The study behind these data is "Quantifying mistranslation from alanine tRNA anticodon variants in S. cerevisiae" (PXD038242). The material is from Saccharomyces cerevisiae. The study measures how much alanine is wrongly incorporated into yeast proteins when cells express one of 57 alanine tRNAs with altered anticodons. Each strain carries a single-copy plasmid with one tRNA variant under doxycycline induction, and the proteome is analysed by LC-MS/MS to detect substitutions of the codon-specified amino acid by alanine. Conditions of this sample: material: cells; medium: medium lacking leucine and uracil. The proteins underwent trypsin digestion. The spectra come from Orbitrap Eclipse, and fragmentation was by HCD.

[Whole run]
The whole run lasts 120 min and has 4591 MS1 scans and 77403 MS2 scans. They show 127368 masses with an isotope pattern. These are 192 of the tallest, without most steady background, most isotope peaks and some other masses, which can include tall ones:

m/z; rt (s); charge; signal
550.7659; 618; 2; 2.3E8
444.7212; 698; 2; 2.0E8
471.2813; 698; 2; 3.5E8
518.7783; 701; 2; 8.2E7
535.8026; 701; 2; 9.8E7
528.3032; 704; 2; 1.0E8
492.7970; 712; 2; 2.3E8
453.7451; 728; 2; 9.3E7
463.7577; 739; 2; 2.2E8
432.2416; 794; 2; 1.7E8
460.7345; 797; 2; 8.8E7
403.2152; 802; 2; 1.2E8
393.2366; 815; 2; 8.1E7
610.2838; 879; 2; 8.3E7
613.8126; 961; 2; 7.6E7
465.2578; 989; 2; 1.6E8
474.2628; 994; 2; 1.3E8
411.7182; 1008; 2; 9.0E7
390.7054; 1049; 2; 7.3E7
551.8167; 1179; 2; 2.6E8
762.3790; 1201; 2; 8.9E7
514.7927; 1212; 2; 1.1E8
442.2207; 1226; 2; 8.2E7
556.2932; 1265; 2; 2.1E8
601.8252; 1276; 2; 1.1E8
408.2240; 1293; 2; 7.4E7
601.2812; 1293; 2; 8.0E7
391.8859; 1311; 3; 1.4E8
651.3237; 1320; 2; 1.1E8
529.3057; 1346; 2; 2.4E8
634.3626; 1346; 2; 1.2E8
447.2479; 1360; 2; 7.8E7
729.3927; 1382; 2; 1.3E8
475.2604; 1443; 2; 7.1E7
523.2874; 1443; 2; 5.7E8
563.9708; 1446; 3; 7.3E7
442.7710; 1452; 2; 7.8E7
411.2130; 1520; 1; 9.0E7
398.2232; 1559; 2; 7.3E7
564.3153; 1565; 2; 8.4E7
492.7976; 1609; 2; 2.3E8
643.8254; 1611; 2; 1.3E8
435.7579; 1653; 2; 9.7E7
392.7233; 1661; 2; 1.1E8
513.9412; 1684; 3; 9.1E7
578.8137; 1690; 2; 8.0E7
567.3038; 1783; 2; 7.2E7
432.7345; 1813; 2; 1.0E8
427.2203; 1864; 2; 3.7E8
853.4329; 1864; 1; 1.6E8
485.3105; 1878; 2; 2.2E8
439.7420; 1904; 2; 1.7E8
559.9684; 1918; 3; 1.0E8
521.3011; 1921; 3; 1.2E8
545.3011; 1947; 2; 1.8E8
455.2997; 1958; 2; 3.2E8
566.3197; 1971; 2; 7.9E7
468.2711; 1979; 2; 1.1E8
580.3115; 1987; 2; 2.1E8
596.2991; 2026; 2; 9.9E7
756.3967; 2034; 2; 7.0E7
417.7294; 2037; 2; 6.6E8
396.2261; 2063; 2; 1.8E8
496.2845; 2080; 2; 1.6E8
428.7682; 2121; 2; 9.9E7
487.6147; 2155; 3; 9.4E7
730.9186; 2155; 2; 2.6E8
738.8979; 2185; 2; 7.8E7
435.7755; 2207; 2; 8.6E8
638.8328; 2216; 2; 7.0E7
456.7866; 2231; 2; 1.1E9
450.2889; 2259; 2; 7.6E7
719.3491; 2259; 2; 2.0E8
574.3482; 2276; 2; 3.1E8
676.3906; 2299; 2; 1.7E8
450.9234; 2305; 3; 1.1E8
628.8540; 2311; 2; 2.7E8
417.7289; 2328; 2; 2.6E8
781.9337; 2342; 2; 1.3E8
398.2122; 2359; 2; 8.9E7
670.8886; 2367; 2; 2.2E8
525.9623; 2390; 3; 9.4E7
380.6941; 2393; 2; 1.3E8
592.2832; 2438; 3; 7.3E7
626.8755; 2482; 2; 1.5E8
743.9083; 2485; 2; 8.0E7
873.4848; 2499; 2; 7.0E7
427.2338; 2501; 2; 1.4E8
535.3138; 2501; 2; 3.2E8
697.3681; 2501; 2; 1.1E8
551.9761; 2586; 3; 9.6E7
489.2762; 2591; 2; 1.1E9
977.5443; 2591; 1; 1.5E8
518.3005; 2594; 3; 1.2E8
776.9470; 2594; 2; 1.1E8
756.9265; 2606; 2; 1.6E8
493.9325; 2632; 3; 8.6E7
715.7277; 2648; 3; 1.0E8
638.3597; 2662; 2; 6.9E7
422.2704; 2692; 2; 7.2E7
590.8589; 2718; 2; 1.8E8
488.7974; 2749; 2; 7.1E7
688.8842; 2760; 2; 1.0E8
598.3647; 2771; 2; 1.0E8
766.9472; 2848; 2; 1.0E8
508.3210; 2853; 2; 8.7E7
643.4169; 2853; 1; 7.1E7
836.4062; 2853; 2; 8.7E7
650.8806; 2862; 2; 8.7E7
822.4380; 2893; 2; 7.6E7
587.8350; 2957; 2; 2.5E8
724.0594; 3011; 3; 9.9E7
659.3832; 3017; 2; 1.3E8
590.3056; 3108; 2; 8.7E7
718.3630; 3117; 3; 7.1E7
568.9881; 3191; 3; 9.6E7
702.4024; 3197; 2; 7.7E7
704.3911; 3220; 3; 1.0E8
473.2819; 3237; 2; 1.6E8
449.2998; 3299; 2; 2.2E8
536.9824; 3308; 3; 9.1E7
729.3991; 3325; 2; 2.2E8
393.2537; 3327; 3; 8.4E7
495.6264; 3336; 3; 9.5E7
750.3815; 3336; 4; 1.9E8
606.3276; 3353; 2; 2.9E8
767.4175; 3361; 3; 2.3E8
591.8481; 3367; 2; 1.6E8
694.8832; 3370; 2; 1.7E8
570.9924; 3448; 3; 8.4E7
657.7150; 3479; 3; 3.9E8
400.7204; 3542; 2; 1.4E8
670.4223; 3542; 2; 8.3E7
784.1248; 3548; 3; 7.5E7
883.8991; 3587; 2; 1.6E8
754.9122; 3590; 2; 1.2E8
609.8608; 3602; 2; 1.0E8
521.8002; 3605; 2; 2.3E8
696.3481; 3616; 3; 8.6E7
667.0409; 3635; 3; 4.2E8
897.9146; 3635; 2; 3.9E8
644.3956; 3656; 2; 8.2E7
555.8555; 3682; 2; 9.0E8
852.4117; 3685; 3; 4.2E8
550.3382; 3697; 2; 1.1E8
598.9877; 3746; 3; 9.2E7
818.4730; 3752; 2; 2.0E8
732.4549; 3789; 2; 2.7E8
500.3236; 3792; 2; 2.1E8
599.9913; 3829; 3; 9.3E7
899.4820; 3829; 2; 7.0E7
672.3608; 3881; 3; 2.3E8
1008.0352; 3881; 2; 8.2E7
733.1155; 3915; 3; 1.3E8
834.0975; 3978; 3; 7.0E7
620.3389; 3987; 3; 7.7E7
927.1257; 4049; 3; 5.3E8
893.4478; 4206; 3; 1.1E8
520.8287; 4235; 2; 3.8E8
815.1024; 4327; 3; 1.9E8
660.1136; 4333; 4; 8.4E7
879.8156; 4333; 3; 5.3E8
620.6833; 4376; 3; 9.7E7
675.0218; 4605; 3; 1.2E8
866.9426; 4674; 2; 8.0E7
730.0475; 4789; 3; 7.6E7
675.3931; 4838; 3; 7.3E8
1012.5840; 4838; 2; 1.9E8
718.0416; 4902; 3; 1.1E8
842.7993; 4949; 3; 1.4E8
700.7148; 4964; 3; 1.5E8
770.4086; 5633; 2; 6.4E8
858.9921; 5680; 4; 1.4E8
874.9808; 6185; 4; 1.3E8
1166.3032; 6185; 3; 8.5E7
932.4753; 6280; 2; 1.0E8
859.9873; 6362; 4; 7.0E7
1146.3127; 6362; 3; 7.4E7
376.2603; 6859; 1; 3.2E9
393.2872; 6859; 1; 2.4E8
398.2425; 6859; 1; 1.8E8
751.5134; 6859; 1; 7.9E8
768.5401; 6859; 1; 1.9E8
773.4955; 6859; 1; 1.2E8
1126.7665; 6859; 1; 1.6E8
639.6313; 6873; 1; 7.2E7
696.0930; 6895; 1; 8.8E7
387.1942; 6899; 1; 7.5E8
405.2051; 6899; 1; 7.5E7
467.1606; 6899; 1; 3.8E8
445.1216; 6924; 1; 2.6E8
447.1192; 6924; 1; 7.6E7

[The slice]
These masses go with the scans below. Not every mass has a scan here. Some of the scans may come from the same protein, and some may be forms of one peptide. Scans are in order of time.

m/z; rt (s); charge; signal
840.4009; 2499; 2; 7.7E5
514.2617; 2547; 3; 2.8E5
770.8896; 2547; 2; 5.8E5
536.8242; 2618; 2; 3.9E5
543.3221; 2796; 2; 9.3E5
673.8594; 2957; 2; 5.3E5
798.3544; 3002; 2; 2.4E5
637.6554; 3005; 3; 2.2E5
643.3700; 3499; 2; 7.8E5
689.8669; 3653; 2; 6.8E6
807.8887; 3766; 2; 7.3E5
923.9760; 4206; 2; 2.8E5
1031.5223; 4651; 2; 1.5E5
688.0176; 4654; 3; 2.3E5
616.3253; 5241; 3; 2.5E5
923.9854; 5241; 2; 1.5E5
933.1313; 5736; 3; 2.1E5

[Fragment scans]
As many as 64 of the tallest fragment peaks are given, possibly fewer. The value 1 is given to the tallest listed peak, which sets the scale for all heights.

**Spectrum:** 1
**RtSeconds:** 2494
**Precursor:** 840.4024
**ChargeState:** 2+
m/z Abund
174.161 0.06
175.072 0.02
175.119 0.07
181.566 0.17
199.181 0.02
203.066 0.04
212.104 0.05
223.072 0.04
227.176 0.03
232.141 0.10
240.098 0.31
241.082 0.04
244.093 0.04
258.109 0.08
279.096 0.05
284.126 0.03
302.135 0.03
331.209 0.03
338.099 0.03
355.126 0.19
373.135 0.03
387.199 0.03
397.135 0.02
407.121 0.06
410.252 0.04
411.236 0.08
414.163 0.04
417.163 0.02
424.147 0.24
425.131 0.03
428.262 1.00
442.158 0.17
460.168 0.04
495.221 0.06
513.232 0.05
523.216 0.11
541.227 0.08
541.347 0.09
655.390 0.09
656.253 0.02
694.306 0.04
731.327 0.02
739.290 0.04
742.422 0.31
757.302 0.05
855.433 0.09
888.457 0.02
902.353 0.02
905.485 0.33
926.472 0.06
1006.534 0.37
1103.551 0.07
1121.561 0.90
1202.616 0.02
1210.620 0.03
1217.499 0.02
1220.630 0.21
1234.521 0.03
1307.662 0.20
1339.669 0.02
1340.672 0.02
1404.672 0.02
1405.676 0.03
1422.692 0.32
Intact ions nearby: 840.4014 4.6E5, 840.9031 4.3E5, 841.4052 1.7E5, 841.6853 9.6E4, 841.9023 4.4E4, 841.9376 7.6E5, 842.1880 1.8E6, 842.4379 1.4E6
Likeliest peptide: EQDSVDTYSNIPVGR
Conf.: almost certain
Fragment matches: int(DS-CO) = 175.072, y1 = 175.119, int(DS) = 203.066, y2 = 232.141, b2-H2O = 240.098, b2-NH3 = 241.082, int(QD) = 244.093, b2 = 258.109, int(DSV-H2O) = 284.126, int(DSV) = 302.135, y3 = 331.209, b3-H2O = 355.126, b3 = 373.135, y4-H2O = 410.252, y4-NH3 = 411.236, int(DSVD) = 417.163, y4 = 428.262, b4-H2O = 442.158, b4 = 460.168, b5-H2O = 541.227, y5 = 541.347, y6 = 655.390, b6-H2O = 656.253, y7 = 742.422, b7-H2O = 757.302, y8-NH3 = 888.457, y8 = 905.485, y9 = 1006.534, y10-H2O = 1103.551, y10 = 1121.561, y11-H2O = 1202.616, y11 = 1220.630, b11-H2O = 1234.521, y12 = 1307.662, y13-H2O = 1404.672, y13-H2O+i = 1405.676, y13 = 1422.692

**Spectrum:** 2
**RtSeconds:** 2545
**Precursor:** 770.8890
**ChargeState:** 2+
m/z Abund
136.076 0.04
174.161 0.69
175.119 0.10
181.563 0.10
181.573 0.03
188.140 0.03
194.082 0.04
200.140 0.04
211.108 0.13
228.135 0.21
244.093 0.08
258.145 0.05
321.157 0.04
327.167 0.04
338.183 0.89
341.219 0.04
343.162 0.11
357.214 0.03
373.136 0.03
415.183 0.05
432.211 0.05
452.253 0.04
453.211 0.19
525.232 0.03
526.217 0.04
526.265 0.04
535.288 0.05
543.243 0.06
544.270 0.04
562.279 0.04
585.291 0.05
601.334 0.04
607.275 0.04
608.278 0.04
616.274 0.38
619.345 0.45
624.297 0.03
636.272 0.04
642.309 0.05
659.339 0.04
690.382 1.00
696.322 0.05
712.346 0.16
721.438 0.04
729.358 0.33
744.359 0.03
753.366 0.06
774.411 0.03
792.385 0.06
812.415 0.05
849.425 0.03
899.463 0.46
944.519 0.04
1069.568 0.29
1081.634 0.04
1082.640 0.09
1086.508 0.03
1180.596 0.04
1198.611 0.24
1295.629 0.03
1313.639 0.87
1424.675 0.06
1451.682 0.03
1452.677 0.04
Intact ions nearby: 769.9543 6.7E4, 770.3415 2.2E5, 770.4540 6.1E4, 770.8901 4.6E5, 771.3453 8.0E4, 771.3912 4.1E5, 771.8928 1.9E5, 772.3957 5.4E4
Likeliest peptide: VQDEK[+42.0106]K[+42.0106]IYDYR
Conf.: highly likely
Fragment matches: imm. Y = 136.076, y1 = 175.119, a2 = 200.140, b2-NH3 = 211.108, b2 = 228.135, int(QD) = 244.093, y2-NH3 = 321.157, y2 = 338.183, int(K[+42.0106]K[+42.0106]) = 341.219, b3 = 343.162, int(QDE) = 373.136, int(DEK[+42.0106]) = 415.183, y3 = 453.211, y7²⁺ = 535.288, int(QDEK[+42.0106]) = 543.243, int(DEK[+42.0106]K[+42.0106]) = 585.291, y4 = 616.274, b5-H2O = 624.297, b5 = 642.309, y10-H2O²⁺ = 712.346, y5 = 729.358, b6 = 812.415, y6 = 899.463, y7 = 1069.568, y8-H2O = 1180.596, y8 = 1198.611, y9-H2O = 1295.629, y9 = 1313.639, y10-NH3 = 1424.675

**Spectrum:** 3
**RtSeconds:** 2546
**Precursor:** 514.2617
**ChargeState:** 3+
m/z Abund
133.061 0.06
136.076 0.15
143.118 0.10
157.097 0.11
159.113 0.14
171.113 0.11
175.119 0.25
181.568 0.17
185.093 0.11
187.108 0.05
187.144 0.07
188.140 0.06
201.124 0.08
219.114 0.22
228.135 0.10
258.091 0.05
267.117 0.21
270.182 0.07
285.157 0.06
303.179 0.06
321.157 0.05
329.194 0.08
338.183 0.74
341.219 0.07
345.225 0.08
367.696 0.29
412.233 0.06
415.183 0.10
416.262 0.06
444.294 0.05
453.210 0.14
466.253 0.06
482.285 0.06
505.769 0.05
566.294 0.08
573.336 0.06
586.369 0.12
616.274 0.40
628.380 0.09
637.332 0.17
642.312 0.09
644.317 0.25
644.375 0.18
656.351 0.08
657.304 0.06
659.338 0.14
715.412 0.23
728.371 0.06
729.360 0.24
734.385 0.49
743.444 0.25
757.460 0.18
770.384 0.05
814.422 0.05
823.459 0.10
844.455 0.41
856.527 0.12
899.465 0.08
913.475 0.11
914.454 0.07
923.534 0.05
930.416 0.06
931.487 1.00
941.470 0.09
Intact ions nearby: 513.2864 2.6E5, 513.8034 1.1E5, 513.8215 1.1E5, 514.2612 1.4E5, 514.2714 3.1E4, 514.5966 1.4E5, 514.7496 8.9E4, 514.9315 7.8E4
Same neutral mass as scan 2, in a different charge state and at about the same time. Shared peaks include that scan's b2, b5, y1, y2, y3, y4, y5 and y6.
Likeliest peptide: VQDEK[+42.0106]K[+42.0106]IYDYR
Conf.: highly likely
Fragment matches: imm. Y = 136.076, imm. K(ac) = 143.118, y1 = 175.119, b2 = 228.135, y2-NH3 = 321.157, y2 = 338.183, int(DEK[+42.0106]) = 415.183, y3 = 453.210, y4 = 616.274, b5 = 642.312, y5 = 729.360, y6 = 899.465

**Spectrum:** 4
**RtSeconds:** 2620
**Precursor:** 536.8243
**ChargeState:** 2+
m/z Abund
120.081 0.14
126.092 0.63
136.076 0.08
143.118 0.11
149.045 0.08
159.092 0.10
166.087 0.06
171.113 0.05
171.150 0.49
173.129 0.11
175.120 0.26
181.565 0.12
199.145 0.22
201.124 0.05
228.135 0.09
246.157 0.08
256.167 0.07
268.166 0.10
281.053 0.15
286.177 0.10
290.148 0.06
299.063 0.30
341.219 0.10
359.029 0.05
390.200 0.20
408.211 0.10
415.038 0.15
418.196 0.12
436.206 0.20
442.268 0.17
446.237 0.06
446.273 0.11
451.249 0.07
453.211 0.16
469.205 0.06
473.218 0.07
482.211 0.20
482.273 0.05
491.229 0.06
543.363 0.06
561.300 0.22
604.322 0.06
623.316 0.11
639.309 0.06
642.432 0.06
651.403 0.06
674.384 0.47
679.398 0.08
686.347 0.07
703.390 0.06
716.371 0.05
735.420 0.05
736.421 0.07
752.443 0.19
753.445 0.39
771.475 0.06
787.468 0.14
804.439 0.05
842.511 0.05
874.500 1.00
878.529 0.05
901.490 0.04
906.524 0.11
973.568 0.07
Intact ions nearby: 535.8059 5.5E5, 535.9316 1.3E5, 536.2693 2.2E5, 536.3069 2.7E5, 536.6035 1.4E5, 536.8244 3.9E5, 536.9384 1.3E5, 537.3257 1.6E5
Likeliest peptide: VVSIIDK[+42.0106]TR
Conf.: almost certain
Fragment matches: imm. K(ac)-NH3 = 126.092, imm. K(ac) = 143.118, a2 = 171.150, y1 = 175.120, b2 = 199.145, b3-H2O = 268.166, b3 = 286.177, y3 = 446.273, y4 = 561.300, y5 = 674.384, y6 = 787.468, y7 = 874.500, y8 = 973.568

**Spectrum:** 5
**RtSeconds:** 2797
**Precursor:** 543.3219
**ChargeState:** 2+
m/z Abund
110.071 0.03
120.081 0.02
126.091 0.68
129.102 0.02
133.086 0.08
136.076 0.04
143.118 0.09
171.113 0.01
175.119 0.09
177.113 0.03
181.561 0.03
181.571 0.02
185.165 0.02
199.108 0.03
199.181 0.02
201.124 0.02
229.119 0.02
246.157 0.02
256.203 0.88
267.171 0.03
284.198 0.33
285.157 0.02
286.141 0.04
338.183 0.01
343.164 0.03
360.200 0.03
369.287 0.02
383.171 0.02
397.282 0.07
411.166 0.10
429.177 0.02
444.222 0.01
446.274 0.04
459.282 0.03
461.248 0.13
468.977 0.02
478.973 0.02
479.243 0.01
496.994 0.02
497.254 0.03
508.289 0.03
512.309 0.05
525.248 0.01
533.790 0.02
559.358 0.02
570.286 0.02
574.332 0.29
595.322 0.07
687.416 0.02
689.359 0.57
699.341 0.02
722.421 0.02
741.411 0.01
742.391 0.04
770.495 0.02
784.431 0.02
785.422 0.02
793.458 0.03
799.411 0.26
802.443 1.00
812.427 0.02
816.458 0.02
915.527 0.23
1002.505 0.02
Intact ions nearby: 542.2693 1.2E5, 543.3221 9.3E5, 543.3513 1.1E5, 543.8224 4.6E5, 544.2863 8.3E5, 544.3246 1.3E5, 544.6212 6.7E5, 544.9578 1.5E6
Likeliest peptide: K[+42.0106]LIDITNAR
Conf.: almost certain
Fragment matches: imm. K(ac)-NH3 = 126.091, a1 = 143.118, y1 = 175.119, int(ID-CO) = 201.124, int(ID) = 229.119, y2 = 246.157, a2 = 256.203, b2-NH3 = 267.171, b2 = 284.198, y3 = 360.200, a3 = 369.287, b3 = 397.282, y4-NH3 = 444.222, y4 = 461.248, b4 = 512.309, y5 = 574.332, y6 = 689.359, y7-H2O = 784.431, y7-NH3 = 785.422, y7 = 802.443, y8 = 915.527

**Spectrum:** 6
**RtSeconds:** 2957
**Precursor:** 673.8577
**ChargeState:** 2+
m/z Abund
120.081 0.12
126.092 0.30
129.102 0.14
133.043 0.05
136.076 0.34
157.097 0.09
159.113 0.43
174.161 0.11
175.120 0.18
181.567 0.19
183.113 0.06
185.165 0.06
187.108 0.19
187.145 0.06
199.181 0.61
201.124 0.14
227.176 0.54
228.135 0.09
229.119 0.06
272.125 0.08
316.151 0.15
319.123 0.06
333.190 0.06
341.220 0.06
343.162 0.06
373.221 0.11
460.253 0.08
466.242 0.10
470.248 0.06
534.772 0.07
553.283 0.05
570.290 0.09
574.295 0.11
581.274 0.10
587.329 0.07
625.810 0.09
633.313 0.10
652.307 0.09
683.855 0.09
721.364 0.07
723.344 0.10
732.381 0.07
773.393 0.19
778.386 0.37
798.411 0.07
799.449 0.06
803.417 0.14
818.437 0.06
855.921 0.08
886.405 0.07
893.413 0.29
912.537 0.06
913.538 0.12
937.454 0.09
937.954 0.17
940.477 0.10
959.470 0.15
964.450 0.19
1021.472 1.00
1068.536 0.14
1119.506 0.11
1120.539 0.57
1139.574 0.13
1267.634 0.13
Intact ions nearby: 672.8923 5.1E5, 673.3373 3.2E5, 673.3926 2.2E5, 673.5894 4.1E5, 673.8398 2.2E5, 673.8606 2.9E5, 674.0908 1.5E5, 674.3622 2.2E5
Likeliest peptide: LLVGADGFNSPTR
Conf.: almost certain
Fragment matches: imm. F = 120.081, int(VG-CO) = 129.102, int(VG) = 157.097, y1 = 175.120, a2 = 199.181, b2 = 227.176, int(VGA) = 228.135, int(LVGA) = 341.220, int(VGAD) = 343.162, y3 = 373.221, y4 = 460.253, y5 = 574.295, y6 = 721.364, y7 = 778.386, y8 = 893.413, y9 = 964.450, y10 = 1021.472, y11 = 1120.539

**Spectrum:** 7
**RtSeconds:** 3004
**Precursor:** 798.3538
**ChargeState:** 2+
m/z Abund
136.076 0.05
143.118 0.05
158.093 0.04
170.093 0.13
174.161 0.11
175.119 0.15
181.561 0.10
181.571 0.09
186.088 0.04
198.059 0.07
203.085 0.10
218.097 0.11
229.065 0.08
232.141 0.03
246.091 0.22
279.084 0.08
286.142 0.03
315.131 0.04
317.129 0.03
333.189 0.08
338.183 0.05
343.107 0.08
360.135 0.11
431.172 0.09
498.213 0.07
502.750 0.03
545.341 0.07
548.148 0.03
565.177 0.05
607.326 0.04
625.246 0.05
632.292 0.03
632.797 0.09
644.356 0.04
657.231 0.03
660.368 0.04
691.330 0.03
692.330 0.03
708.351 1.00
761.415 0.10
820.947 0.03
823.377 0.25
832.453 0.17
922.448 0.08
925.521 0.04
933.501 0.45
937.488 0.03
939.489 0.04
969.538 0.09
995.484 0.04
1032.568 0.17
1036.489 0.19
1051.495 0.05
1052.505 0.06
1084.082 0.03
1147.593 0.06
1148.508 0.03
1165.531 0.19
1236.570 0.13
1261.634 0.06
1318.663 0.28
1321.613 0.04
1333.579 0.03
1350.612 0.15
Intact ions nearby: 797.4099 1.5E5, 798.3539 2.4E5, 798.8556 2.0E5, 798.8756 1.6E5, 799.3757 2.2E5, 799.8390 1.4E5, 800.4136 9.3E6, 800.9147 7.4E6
Likeliest peptide: NMNAENVDPLC[+57.0215]YR
Conf.: almost certain
Fragment matches: imm. Y = 136.076, y1-NH3 = 158.093, y1 = 175.119, int(NA) = 186.088, a2 = 218.097, b2-NH3 = 229.065, b2 = 246.091, int(NAE) = 315.131, int(MNA) = 317.129, y2 = 338.183, b3-NH3 = 343.107, b3 = 360.135, b4 = 431.172, y3 = 498.213, b6-NH3 = 657.231, y5-NH3 = 691.330, y5 = 708.351, y6 = 823.377, y7 = 922.448, y8 = 1036.489, y9-NH3 = 1148.508, y9 = 1165.531, y10 = 1236.570, y11-NH3 = 1333.579, y11 = 1350.612

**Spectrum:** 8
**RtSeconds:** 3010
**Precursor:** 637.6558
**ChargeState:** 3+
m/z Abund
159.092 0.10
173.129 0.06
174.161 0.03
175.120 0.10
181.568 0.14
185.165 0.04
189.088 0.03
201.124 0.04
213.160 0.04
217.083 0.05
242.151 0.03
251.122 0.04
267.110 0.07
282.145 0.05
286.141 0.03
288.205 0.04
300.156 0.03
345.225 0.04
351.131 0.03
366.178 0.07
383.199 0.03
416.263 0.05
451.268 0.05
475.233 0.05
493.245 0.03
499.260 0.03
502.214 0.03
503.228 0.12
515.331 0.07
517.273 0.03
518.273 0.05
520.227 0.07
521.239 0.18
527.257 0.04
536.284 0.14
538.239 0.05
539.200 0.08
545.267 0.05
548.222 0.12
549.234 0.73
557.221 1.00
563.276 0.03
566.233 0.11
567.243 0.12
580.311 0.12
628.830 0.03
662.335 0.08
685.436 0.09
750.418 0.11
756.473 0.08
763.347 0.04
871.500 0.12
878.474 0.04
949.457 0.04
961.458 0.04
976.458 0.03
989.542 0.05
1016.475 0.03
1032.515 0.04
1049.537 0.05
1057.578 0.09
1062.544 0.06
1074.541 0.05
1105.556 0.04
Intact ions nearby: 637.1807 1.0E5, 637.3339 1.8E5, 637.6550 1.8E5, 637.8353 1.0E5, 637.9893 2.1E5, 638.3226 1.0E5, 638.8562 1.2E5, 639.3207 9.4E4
Likeliest peptide: MFQK[+42.0106]GEVGNQK[+42.0106]EYIR
Conf.: less likely
Fragment matches: y1 = 175.120, a2 = 251.122, y4-NH3²⁺ = 282.145, y2 = 288.205, y3 = 451.268, y4 = 580.311, y5 = 750.418, b6 = 763.347, y6 = 878.474, y8-NH3 = 1032.515, y8 = 1049.537

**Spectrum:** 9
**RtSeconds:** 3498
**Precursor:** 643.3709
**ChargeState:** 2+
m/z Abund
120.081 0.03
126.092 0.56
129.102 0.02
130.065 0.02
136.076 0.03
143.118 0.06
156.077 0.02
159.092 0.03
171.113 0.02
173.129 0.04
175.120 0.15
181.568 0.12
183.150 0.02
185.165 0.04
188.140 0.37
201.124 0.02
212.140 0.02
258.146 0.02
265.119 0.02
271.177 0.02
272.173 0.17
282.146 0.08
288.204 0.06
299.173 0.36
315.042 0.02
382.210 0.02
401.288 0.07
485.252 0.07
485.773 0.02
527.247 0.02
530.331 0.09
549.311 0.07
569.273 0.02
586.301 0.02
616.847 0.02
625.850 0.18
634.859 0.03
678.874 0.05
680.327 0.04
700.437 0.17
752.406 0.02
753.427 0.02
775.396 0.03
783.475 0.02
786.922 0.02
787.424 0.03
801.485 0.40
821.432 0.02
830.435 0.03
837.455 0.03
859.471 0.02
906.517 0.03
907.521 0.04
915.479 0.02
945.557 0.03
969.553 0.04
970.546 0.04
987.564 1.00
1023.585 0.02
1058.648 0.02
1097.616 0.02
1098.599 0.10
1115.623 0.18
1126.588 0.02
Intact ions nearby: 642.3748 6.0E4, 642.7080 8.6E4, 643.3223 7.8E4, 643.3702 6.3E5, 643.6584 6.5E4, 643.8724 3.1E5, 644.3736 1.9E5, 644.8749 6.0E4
Likeliest peptide: K[+42.0106]QWTK[+42.0106]ELLR
Conf.: highly likely
Fragment matches: imm. K(ac)-NH3 = 126.092, a1 = 143.118, imm. W = 159.092, y1 = 175.120, a2 = 271.177, b2-NH3 = 282.146, y2 = 288.204, b2 = 299.173, y3 = 401.288, b3 = 485.252, y7-NH3²⁺ = 485.773, y4 = 530.331, y8-H2O²⁺ = 549.311, b4-NH3 = 569.273, b4 = 586.301, p-NH3²⁺ = 634.859, y5 = 700.437, y6-H2O = 783.475, y6 = 801.485, y7-H2O = 969.553, y7-NH3 = 970.546, y7 = 987.564, y8-H2O = 1097.616, y8-NH3 = 1098.599, y8 = 1115.623

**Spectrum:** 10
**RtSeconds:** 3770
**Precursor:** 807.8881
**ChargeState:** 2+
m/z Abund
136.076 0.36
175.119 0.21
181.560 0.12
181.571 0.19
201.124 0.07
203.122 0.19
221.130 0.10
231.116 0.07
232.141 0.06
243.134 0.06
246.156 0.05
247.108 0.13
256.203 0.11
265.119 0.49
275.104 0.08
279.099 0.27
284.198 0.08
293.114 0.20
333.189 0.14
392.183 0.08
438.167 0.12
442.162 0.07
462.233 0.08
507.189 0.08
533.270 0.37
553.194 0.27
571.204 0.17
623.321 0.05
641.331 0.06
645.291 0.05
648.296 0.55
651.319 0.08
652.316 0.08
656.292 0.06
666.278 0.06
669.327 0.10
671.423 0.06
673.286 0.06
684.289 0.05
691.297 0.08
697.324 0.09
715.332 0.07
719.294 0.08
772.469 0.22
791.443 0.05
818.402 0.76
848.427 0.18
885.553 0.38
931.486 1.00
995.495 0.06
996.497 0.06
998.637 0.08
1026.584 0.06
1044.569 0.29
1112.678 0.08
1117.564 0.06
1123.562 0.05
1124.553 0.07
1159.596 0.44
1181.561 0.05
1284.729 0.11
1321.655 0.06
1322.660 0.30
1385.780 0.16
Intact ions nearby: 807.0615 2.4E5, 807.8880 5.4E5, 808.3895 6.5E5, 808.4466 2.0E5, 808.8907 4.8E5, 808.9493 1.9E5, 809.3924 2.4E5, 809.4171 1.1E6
Likeliest peptide: EYYDILK[+42.0106]DAETGR
Conf.: almost certain
Fragment matches: imm. Y = 136.076, y1 = 175.119, y2 = 232.141, int(LK[+42.0106]-CO) = 256.203, a2 = 265.119, b2-H2O = 275.104, int(YD) = 279.099, int(LK[+42.0106]) = 284.198, b2 = 293.114, y3 = 333.189, int(YDI) = 392.183, b3-H2O = 438.167, int(YYD) = 442.162, y4 = 462.233, y5 = 533.270, b4-H2O = 553.194, b4 = 571.204, y6 = 648.296, a5 = 656.292, b5-H2O = 666.278, b5 = 684.289, y7 = 818.402, y8 = 931.486, y9 = 1044.569, y10 = 1159.596, y11 = 1322.660

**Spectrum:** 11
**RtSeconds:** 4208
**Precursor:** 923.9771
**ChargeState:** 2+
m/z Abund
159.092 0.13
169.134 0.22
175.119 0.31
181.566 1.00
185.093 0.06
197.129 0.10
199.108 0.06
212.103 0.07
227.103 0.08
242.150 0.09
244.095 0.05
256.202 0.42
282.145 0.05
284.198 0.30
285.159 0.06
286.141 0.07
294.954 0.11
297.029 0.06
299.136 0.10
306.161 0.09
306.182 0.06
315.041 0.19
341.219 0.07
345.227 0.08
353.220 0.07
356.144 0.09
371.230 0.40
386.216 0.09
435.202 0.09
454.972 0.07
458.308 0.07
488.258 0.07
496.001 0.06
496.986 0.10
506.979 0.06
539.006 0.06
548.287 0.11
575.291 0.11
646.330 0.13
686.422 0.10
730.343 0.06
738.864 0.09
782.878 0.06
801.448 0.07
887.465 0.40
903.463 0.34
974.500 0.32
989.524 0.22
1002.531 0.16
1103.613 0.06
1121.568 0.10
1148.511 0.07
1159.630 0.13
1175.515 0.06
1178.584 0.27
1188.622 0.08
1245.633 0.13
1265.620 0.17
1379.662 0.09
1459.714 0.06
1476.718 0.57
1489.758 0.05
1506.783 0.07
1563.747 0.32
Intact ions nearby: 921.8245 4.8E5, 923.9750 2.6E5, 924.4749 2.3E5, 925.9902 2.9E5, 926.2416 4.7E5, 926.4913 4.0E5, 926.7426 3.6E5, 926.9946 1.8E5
Likeliest peptide: K[+42.0106]LSPNSGFSPIEIEMR
Conf.: almost certain
Fragment matches: y1 = 175.119, int(SP) = 185.093, int(PN) = 212.103, a2 = 256.202, b2 = 284.198, int(SPN) = 299.136, y2 = 306.161, b3-H2O = 353.220, b3 = 371.230, y3 = 435.202, y4 = 548.287, y13-NH3²⁺ = 730.343, y13²⁺ = 738.864, y7 = 887.465, y8 = 974.500, y9 = 1121.568, y10 = 1178.584, y11 = 1265.620, y12 = 1379.662, y13 = 1476.718, y14 = 1563.747

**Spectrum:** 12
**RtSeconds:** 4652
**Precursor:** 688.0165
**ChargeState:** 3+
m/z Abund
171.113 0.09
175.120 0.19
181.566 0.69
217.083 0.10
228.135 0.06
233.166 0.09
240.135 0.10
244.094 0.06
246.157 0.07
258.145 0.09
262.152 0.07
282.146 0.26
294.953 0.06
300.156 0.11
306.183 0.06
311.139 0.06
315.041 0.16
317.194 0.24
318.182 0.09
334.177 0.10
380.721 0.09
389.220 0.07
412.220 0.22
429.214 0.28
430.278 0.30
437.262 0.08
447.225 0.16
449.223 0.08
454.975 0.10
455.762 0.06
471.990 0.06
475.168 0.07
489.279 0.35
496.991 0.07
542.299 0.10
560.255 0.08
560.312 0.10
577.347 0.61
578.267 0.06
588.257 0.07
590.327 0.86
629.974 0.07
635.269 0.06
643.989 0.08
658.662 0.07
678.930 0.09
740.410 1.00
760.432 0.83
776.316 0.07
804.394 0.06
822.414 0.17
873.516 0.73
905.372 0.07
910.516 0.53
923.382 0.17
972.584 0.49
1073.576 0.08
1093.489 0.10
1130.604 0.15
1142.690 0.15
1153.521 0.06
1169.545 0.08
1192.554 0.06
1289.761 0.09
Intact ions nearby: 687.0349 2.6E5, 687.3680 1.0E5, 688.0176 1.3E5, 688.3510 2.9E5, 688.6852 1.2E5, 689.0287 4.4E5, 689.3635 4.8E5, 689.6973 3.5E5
Likeliest peptide: EK[+42.0106]FLQDEGYK[+42.0106]YFIAAR
Conf.: highly likely
Fragment matches: y1 = 175.120, y2 = 246.157, b2-H2O = 282.146, b2 = 300.156, y3 = 317.194, int(FLQ) = 389.220, b3-H2O = 429.214, y4 = 430.278, b3 = 447.225, y7²⁺ = 455.762, b4-H2O = 542.299, b4 = 560.312, y5 = 577.347, y6 = 740.410, y7 = 910.516, y8 = 1073.576, y9 = 1130.604

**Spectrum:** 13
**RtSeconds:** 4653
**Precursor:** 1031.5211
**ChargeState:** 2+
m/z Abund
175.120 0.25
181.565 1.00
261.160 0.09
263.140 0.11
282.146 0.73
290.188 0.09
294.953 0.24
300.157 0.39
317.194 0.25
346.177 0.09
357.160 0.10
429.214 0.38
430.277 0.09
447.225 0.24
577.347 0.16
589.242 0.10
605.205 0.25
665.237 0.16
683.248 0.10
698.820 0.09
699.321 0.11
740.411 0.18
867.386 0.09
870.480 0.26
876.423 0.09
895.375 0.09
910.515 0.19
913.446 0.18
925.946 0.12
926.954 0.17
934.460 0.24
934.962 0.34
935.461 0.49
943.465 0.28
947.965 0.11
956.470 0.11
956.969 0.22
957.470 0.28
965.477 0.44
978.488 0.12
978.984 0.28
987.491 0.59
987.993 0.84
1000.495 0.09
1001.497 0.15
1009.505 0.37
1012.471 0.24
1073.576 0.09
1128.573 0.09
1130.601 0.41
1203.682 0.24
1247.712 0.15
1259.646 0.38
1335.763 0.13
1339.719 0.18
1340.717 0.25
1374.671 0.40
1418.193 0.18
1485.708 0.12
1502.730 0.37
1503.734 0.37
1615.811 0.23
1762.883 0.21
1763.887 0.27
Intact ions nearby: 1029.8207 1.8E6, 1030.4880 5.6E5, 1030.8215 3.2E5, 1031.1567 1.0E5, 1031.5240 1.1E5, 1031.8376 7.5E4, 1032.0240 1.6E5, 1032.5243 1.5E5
Same neutral mass as scan 12, in a different charge state and at about the same time. Recurring here: that scan's y1, y3, y4, y5, y6, y7, y8 and y9.
Likeliest peptide: EK[+42.0106]FLQDEGYK[+42.0106]YFIAAR
Conf.: highly likely
Fragment matches: y1 = 175.120, b2-H2O = 282.146, b2 = 300.157, y3 = 317.194, b3-H2O = 429.214, y4 = 430.277, b3 = 447.225, y5 = 577.347, y6 = 740.411, y7 = 910.515, b15-H2O²⁺ = 935.461, y8 = 1073.576, y9 = 1130.601, y10 = 1259.646, y11 = 1374.671, y12 = 1502.730, y12+i = 1503.734, y13 = 1615.811, y14 = 1762.883, y14+i = 1763.887

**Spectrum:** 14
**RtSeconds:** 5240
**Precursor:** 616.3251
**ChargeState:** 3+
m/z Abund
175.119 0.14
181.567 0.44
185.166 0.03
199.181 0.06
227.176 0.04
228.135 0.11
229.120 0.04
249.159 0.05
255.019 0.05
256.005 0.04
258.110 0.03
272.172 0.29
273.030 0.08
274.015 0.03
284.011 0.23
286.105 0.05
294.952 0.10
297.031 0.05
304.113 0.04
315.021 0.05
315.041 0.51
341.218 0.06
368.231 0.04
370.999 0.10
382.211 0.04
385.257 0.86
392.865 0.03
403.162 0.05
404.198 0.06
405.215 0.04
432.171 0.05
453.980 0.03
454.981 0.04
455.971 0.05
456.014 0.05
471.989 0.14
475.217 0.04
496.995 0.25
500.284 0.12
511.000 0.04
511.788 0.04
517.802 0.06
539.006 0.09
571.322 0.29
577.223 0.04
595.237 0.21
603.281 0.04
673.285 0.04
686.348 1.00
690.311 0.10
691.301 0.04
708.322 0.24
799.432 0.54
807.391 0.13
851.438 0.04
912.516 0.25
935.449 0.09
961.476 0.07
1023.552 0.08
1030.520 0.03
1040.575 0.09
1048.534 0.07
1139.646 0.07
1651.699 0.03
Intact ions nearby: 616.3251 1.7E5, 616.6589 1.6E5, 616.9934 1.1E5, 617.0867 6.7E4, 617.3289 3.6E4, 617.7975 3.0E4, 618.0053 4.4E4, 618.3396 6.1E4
Likeliest peptide: SSEQYLVQLIDADPLR
Conf.: almost certain
Fragment matches: y1 = 175.119, int(LI-CO) = 199.181, int(LI) = 227.176, int(VQ) = 228.135, int(ID) = 229.120, int(EQ) = 258.110, b3-H2O = 286.105, b3 = 304.113, int(LVQ) = 341.218, y3-NH3 = 368.231, y3 = 385.257, int(QYL) = 405.215, b4 = 432.171, y4 = 500.284, y9-H2O²⁺ = 511.788, y5 = 571.322, b5-H2O = 577.223, b5 = 595.237, y6 = 686.348, b6-H2O = 690.311, b6-NH3 = 691.301, b6 = 708.322, y7 = 799.432, b7 = 807.391, y8 = 912.516, b8 = 935.449, y9-NH3 = 1023.552, b9-H2O = 1030.520, y9 = 1040.575, b9 = 1048.534, y10 = 1139.646

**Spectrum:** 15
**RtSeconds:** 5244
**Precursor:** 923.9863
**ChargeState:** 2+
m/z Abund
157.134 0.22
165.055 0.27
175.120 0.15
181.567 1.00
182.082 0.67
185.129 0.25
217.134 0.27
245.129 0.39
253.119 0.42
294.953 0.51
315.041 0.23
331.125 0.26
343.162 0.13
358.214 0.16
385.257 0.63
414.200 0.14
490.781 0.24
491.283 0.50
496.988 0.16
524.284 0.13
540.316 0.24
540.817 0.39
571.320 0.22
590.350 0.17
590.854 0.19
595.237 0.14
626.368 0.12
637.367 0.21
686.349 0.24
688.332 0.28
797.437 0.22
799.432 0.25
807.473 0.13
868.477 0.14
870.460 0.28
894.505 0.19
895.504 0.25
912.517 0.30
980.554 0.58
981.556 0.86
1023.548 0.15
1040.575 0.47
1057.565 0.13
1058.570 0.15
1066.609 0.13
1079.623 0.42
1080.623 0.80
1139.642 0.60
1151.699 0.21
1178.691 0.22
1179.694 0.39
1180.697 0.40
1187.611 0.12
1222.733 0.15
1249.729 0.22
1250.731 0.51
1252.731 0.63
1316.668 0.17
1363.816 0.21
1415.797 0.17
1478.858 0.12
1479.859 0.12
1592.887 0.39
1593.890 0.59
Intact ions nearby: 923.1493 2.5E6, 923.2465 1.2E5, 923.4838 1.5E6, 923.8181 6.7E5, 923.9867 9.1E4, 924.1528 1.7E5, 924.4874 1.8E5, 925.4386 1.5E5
The same neutral mass as scan 14, in a different charge state and at about the same time. The peaks in common include that scan's y1, y3, y5, y6, y7, y8, y9 and y10.
Likeliest peptide: SSEQYLVQLIDADPLR
Conf.: almost certain
Fragment matches: y1 = 175.120, y3 = 385.257, y5 = 571.320, b5 = 595.237, y6 = 686.349, y7 = 799.432, y8-H2O = 894.505, y8 = 912.517, y9-NH3 = 1023.548, y9 = 1040.575, y10 = 1139.642, y11 = 1252.731, y12 = 1415.797

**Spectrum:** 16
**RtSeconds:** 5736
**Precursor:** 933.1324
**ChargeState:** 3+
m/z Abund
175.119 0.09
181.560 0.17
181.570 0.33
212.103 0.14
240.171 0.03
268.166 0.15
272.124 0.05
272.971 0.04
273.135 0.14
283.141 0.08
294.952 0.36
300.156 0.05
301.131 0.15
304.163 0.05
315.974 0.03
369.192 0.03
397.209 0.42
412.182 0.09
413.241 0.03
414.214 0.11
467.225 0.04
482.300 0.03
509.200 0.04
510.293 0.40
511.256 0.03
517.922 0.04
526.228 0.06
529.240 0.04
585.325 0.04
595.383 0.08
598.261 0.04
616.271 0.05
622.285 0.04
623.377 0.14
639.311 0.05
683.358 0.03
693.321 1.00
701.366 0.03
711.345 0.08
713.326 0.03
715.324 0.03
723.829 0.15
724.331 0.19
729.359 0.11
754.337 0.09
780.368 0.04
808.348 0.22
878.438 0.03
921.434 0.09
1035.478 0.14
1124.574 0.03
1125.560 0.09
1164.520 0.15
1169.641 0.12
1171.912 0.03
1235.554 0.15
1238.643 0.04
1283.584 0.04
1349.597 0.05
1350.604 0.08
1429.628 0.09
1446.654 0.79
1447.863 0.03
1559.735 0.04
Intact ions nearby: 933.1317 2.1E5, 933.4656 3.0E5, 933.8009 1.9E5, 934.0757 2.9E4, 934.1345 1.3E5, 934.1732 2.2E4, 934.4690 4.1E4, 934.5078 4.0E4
Likeliest peptide: NWLDSLPK[+42.0106]ELIPNAENIDPEYER
Conf.: almost certain
Fragment matches: y1 = 175.119, int(PN) = 212.103, int(PK[+42.0106]-CO) = 240.171, int(PK[+42.0106]) = 268.166, a2 = 273.135, int(PNA) = 283.141, int(K[+42.0106]E) = 300.156, b2 = 301.131, y2 = 304.163, int(PK[+42.0106]E) = 397.209, int(PNAE) = 412.182, int(K[+42.0106]EL) = 413.241, b3 = 414.214, y3 = 467.225, int(LPK[+42.0106]E) = 510.293, int(PNAEN) = 526.228, b4 = 529.240, b5-H2O = 598.261, b5 = 616.271, int(PK[+42.0106]ELI) = 623.377, int(PNAENI) = 639.311, y5 = 693.321, a6 = 701.366, b6-H2O = 711.345, y12²⁺ = 723.829, y12²⁺+i = 724.331, b6 = 729.359, y13²⁺ = 780.368, y6 = 808.348, y7 = 921.434, y8 = 1035.478, b9 = 1125.560, y9 = 1164.520, y10 = 1235.554, b10 = 1238.643, y11 = 1349.597, y11+i = 1350.604, y12-NH3 = 1429.628, y12 = 1446.654, y13 = 1559.735

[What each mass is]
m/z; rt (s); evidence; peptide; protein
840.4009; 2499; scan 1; EQDSVDTYSNIPVGR; ASG1
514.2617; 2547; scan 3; VQDEK[+42.0106]K[+42.0106]IYDYR; BET4
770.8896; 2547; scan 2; VQDEK[+42.0106]K[+42.0106]IYDYR; BET4
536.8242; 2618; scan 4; VVSIIDK[+42.0106]TR; COQ6
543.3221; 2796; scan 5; K[+42.0106]LIDITNAR; ASG1
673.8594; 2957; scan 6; LLVGADGFNSPTR; COQ6
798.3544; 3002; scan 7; NMNAENVDPLC[+57.0215]YR; ASG1
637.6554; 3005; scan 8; MFQK[+42.0106]GEVGNQK[+42.0106]EYIR (only a guess); BET4, if the peptide is right
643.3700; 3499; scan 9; K[+42.0106]QWTK[+42.0106]ELLR; BET4
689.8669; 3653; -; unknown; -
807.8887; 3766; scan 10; EYYDILK[+42.0106]DAETGR; ASG1
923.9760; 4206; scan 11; K[+42.0106]LSPNSGFSPIEIEMR; ASG1
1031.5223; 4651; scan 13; EK[+42.0106]FLQDEGYK[+42.0106]YFIAAR; ASG1
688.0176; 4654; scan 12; EK[+42.0106]FLQDEGYK[+42.0106]YFIAAR; ASG1
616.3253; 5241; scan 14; SSEQYLVQLIDADPLR; BET4
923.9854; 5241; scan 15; SSEQYLVQLIDADPLR; BET4
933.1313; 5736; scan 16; NWLDSLPK[+42.0106]ELIPNAENIDPEYER; ASG1

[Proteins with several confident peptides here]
- Scans 1, 5, 7, 10, 11, 12, 13 and 16: 7 peptides of Activator of stress genes 1 (ASG1, P40467). These scans cover residues 220-234, 317-341, 384-399, 502-524, 551-563 and 623-635 of its 964 residues.
- Scans 2, 3, 9, 14 and 15: 3 peptides of Geranylgeranyl transferase type-2 subunit alpha (BET4, Q00618). These scans cover residues 7-15, 19-29 and 300-315 of its 327 residues. Scan 8 may belong here too.
- Scans 4 and 6: 2 peptides of Ubiquinone biosynthesis monooxygenase COQ6, mitochondrial (COQ6, P53318). These scans cover residues 196-208 and 343-351 of its 479 residues.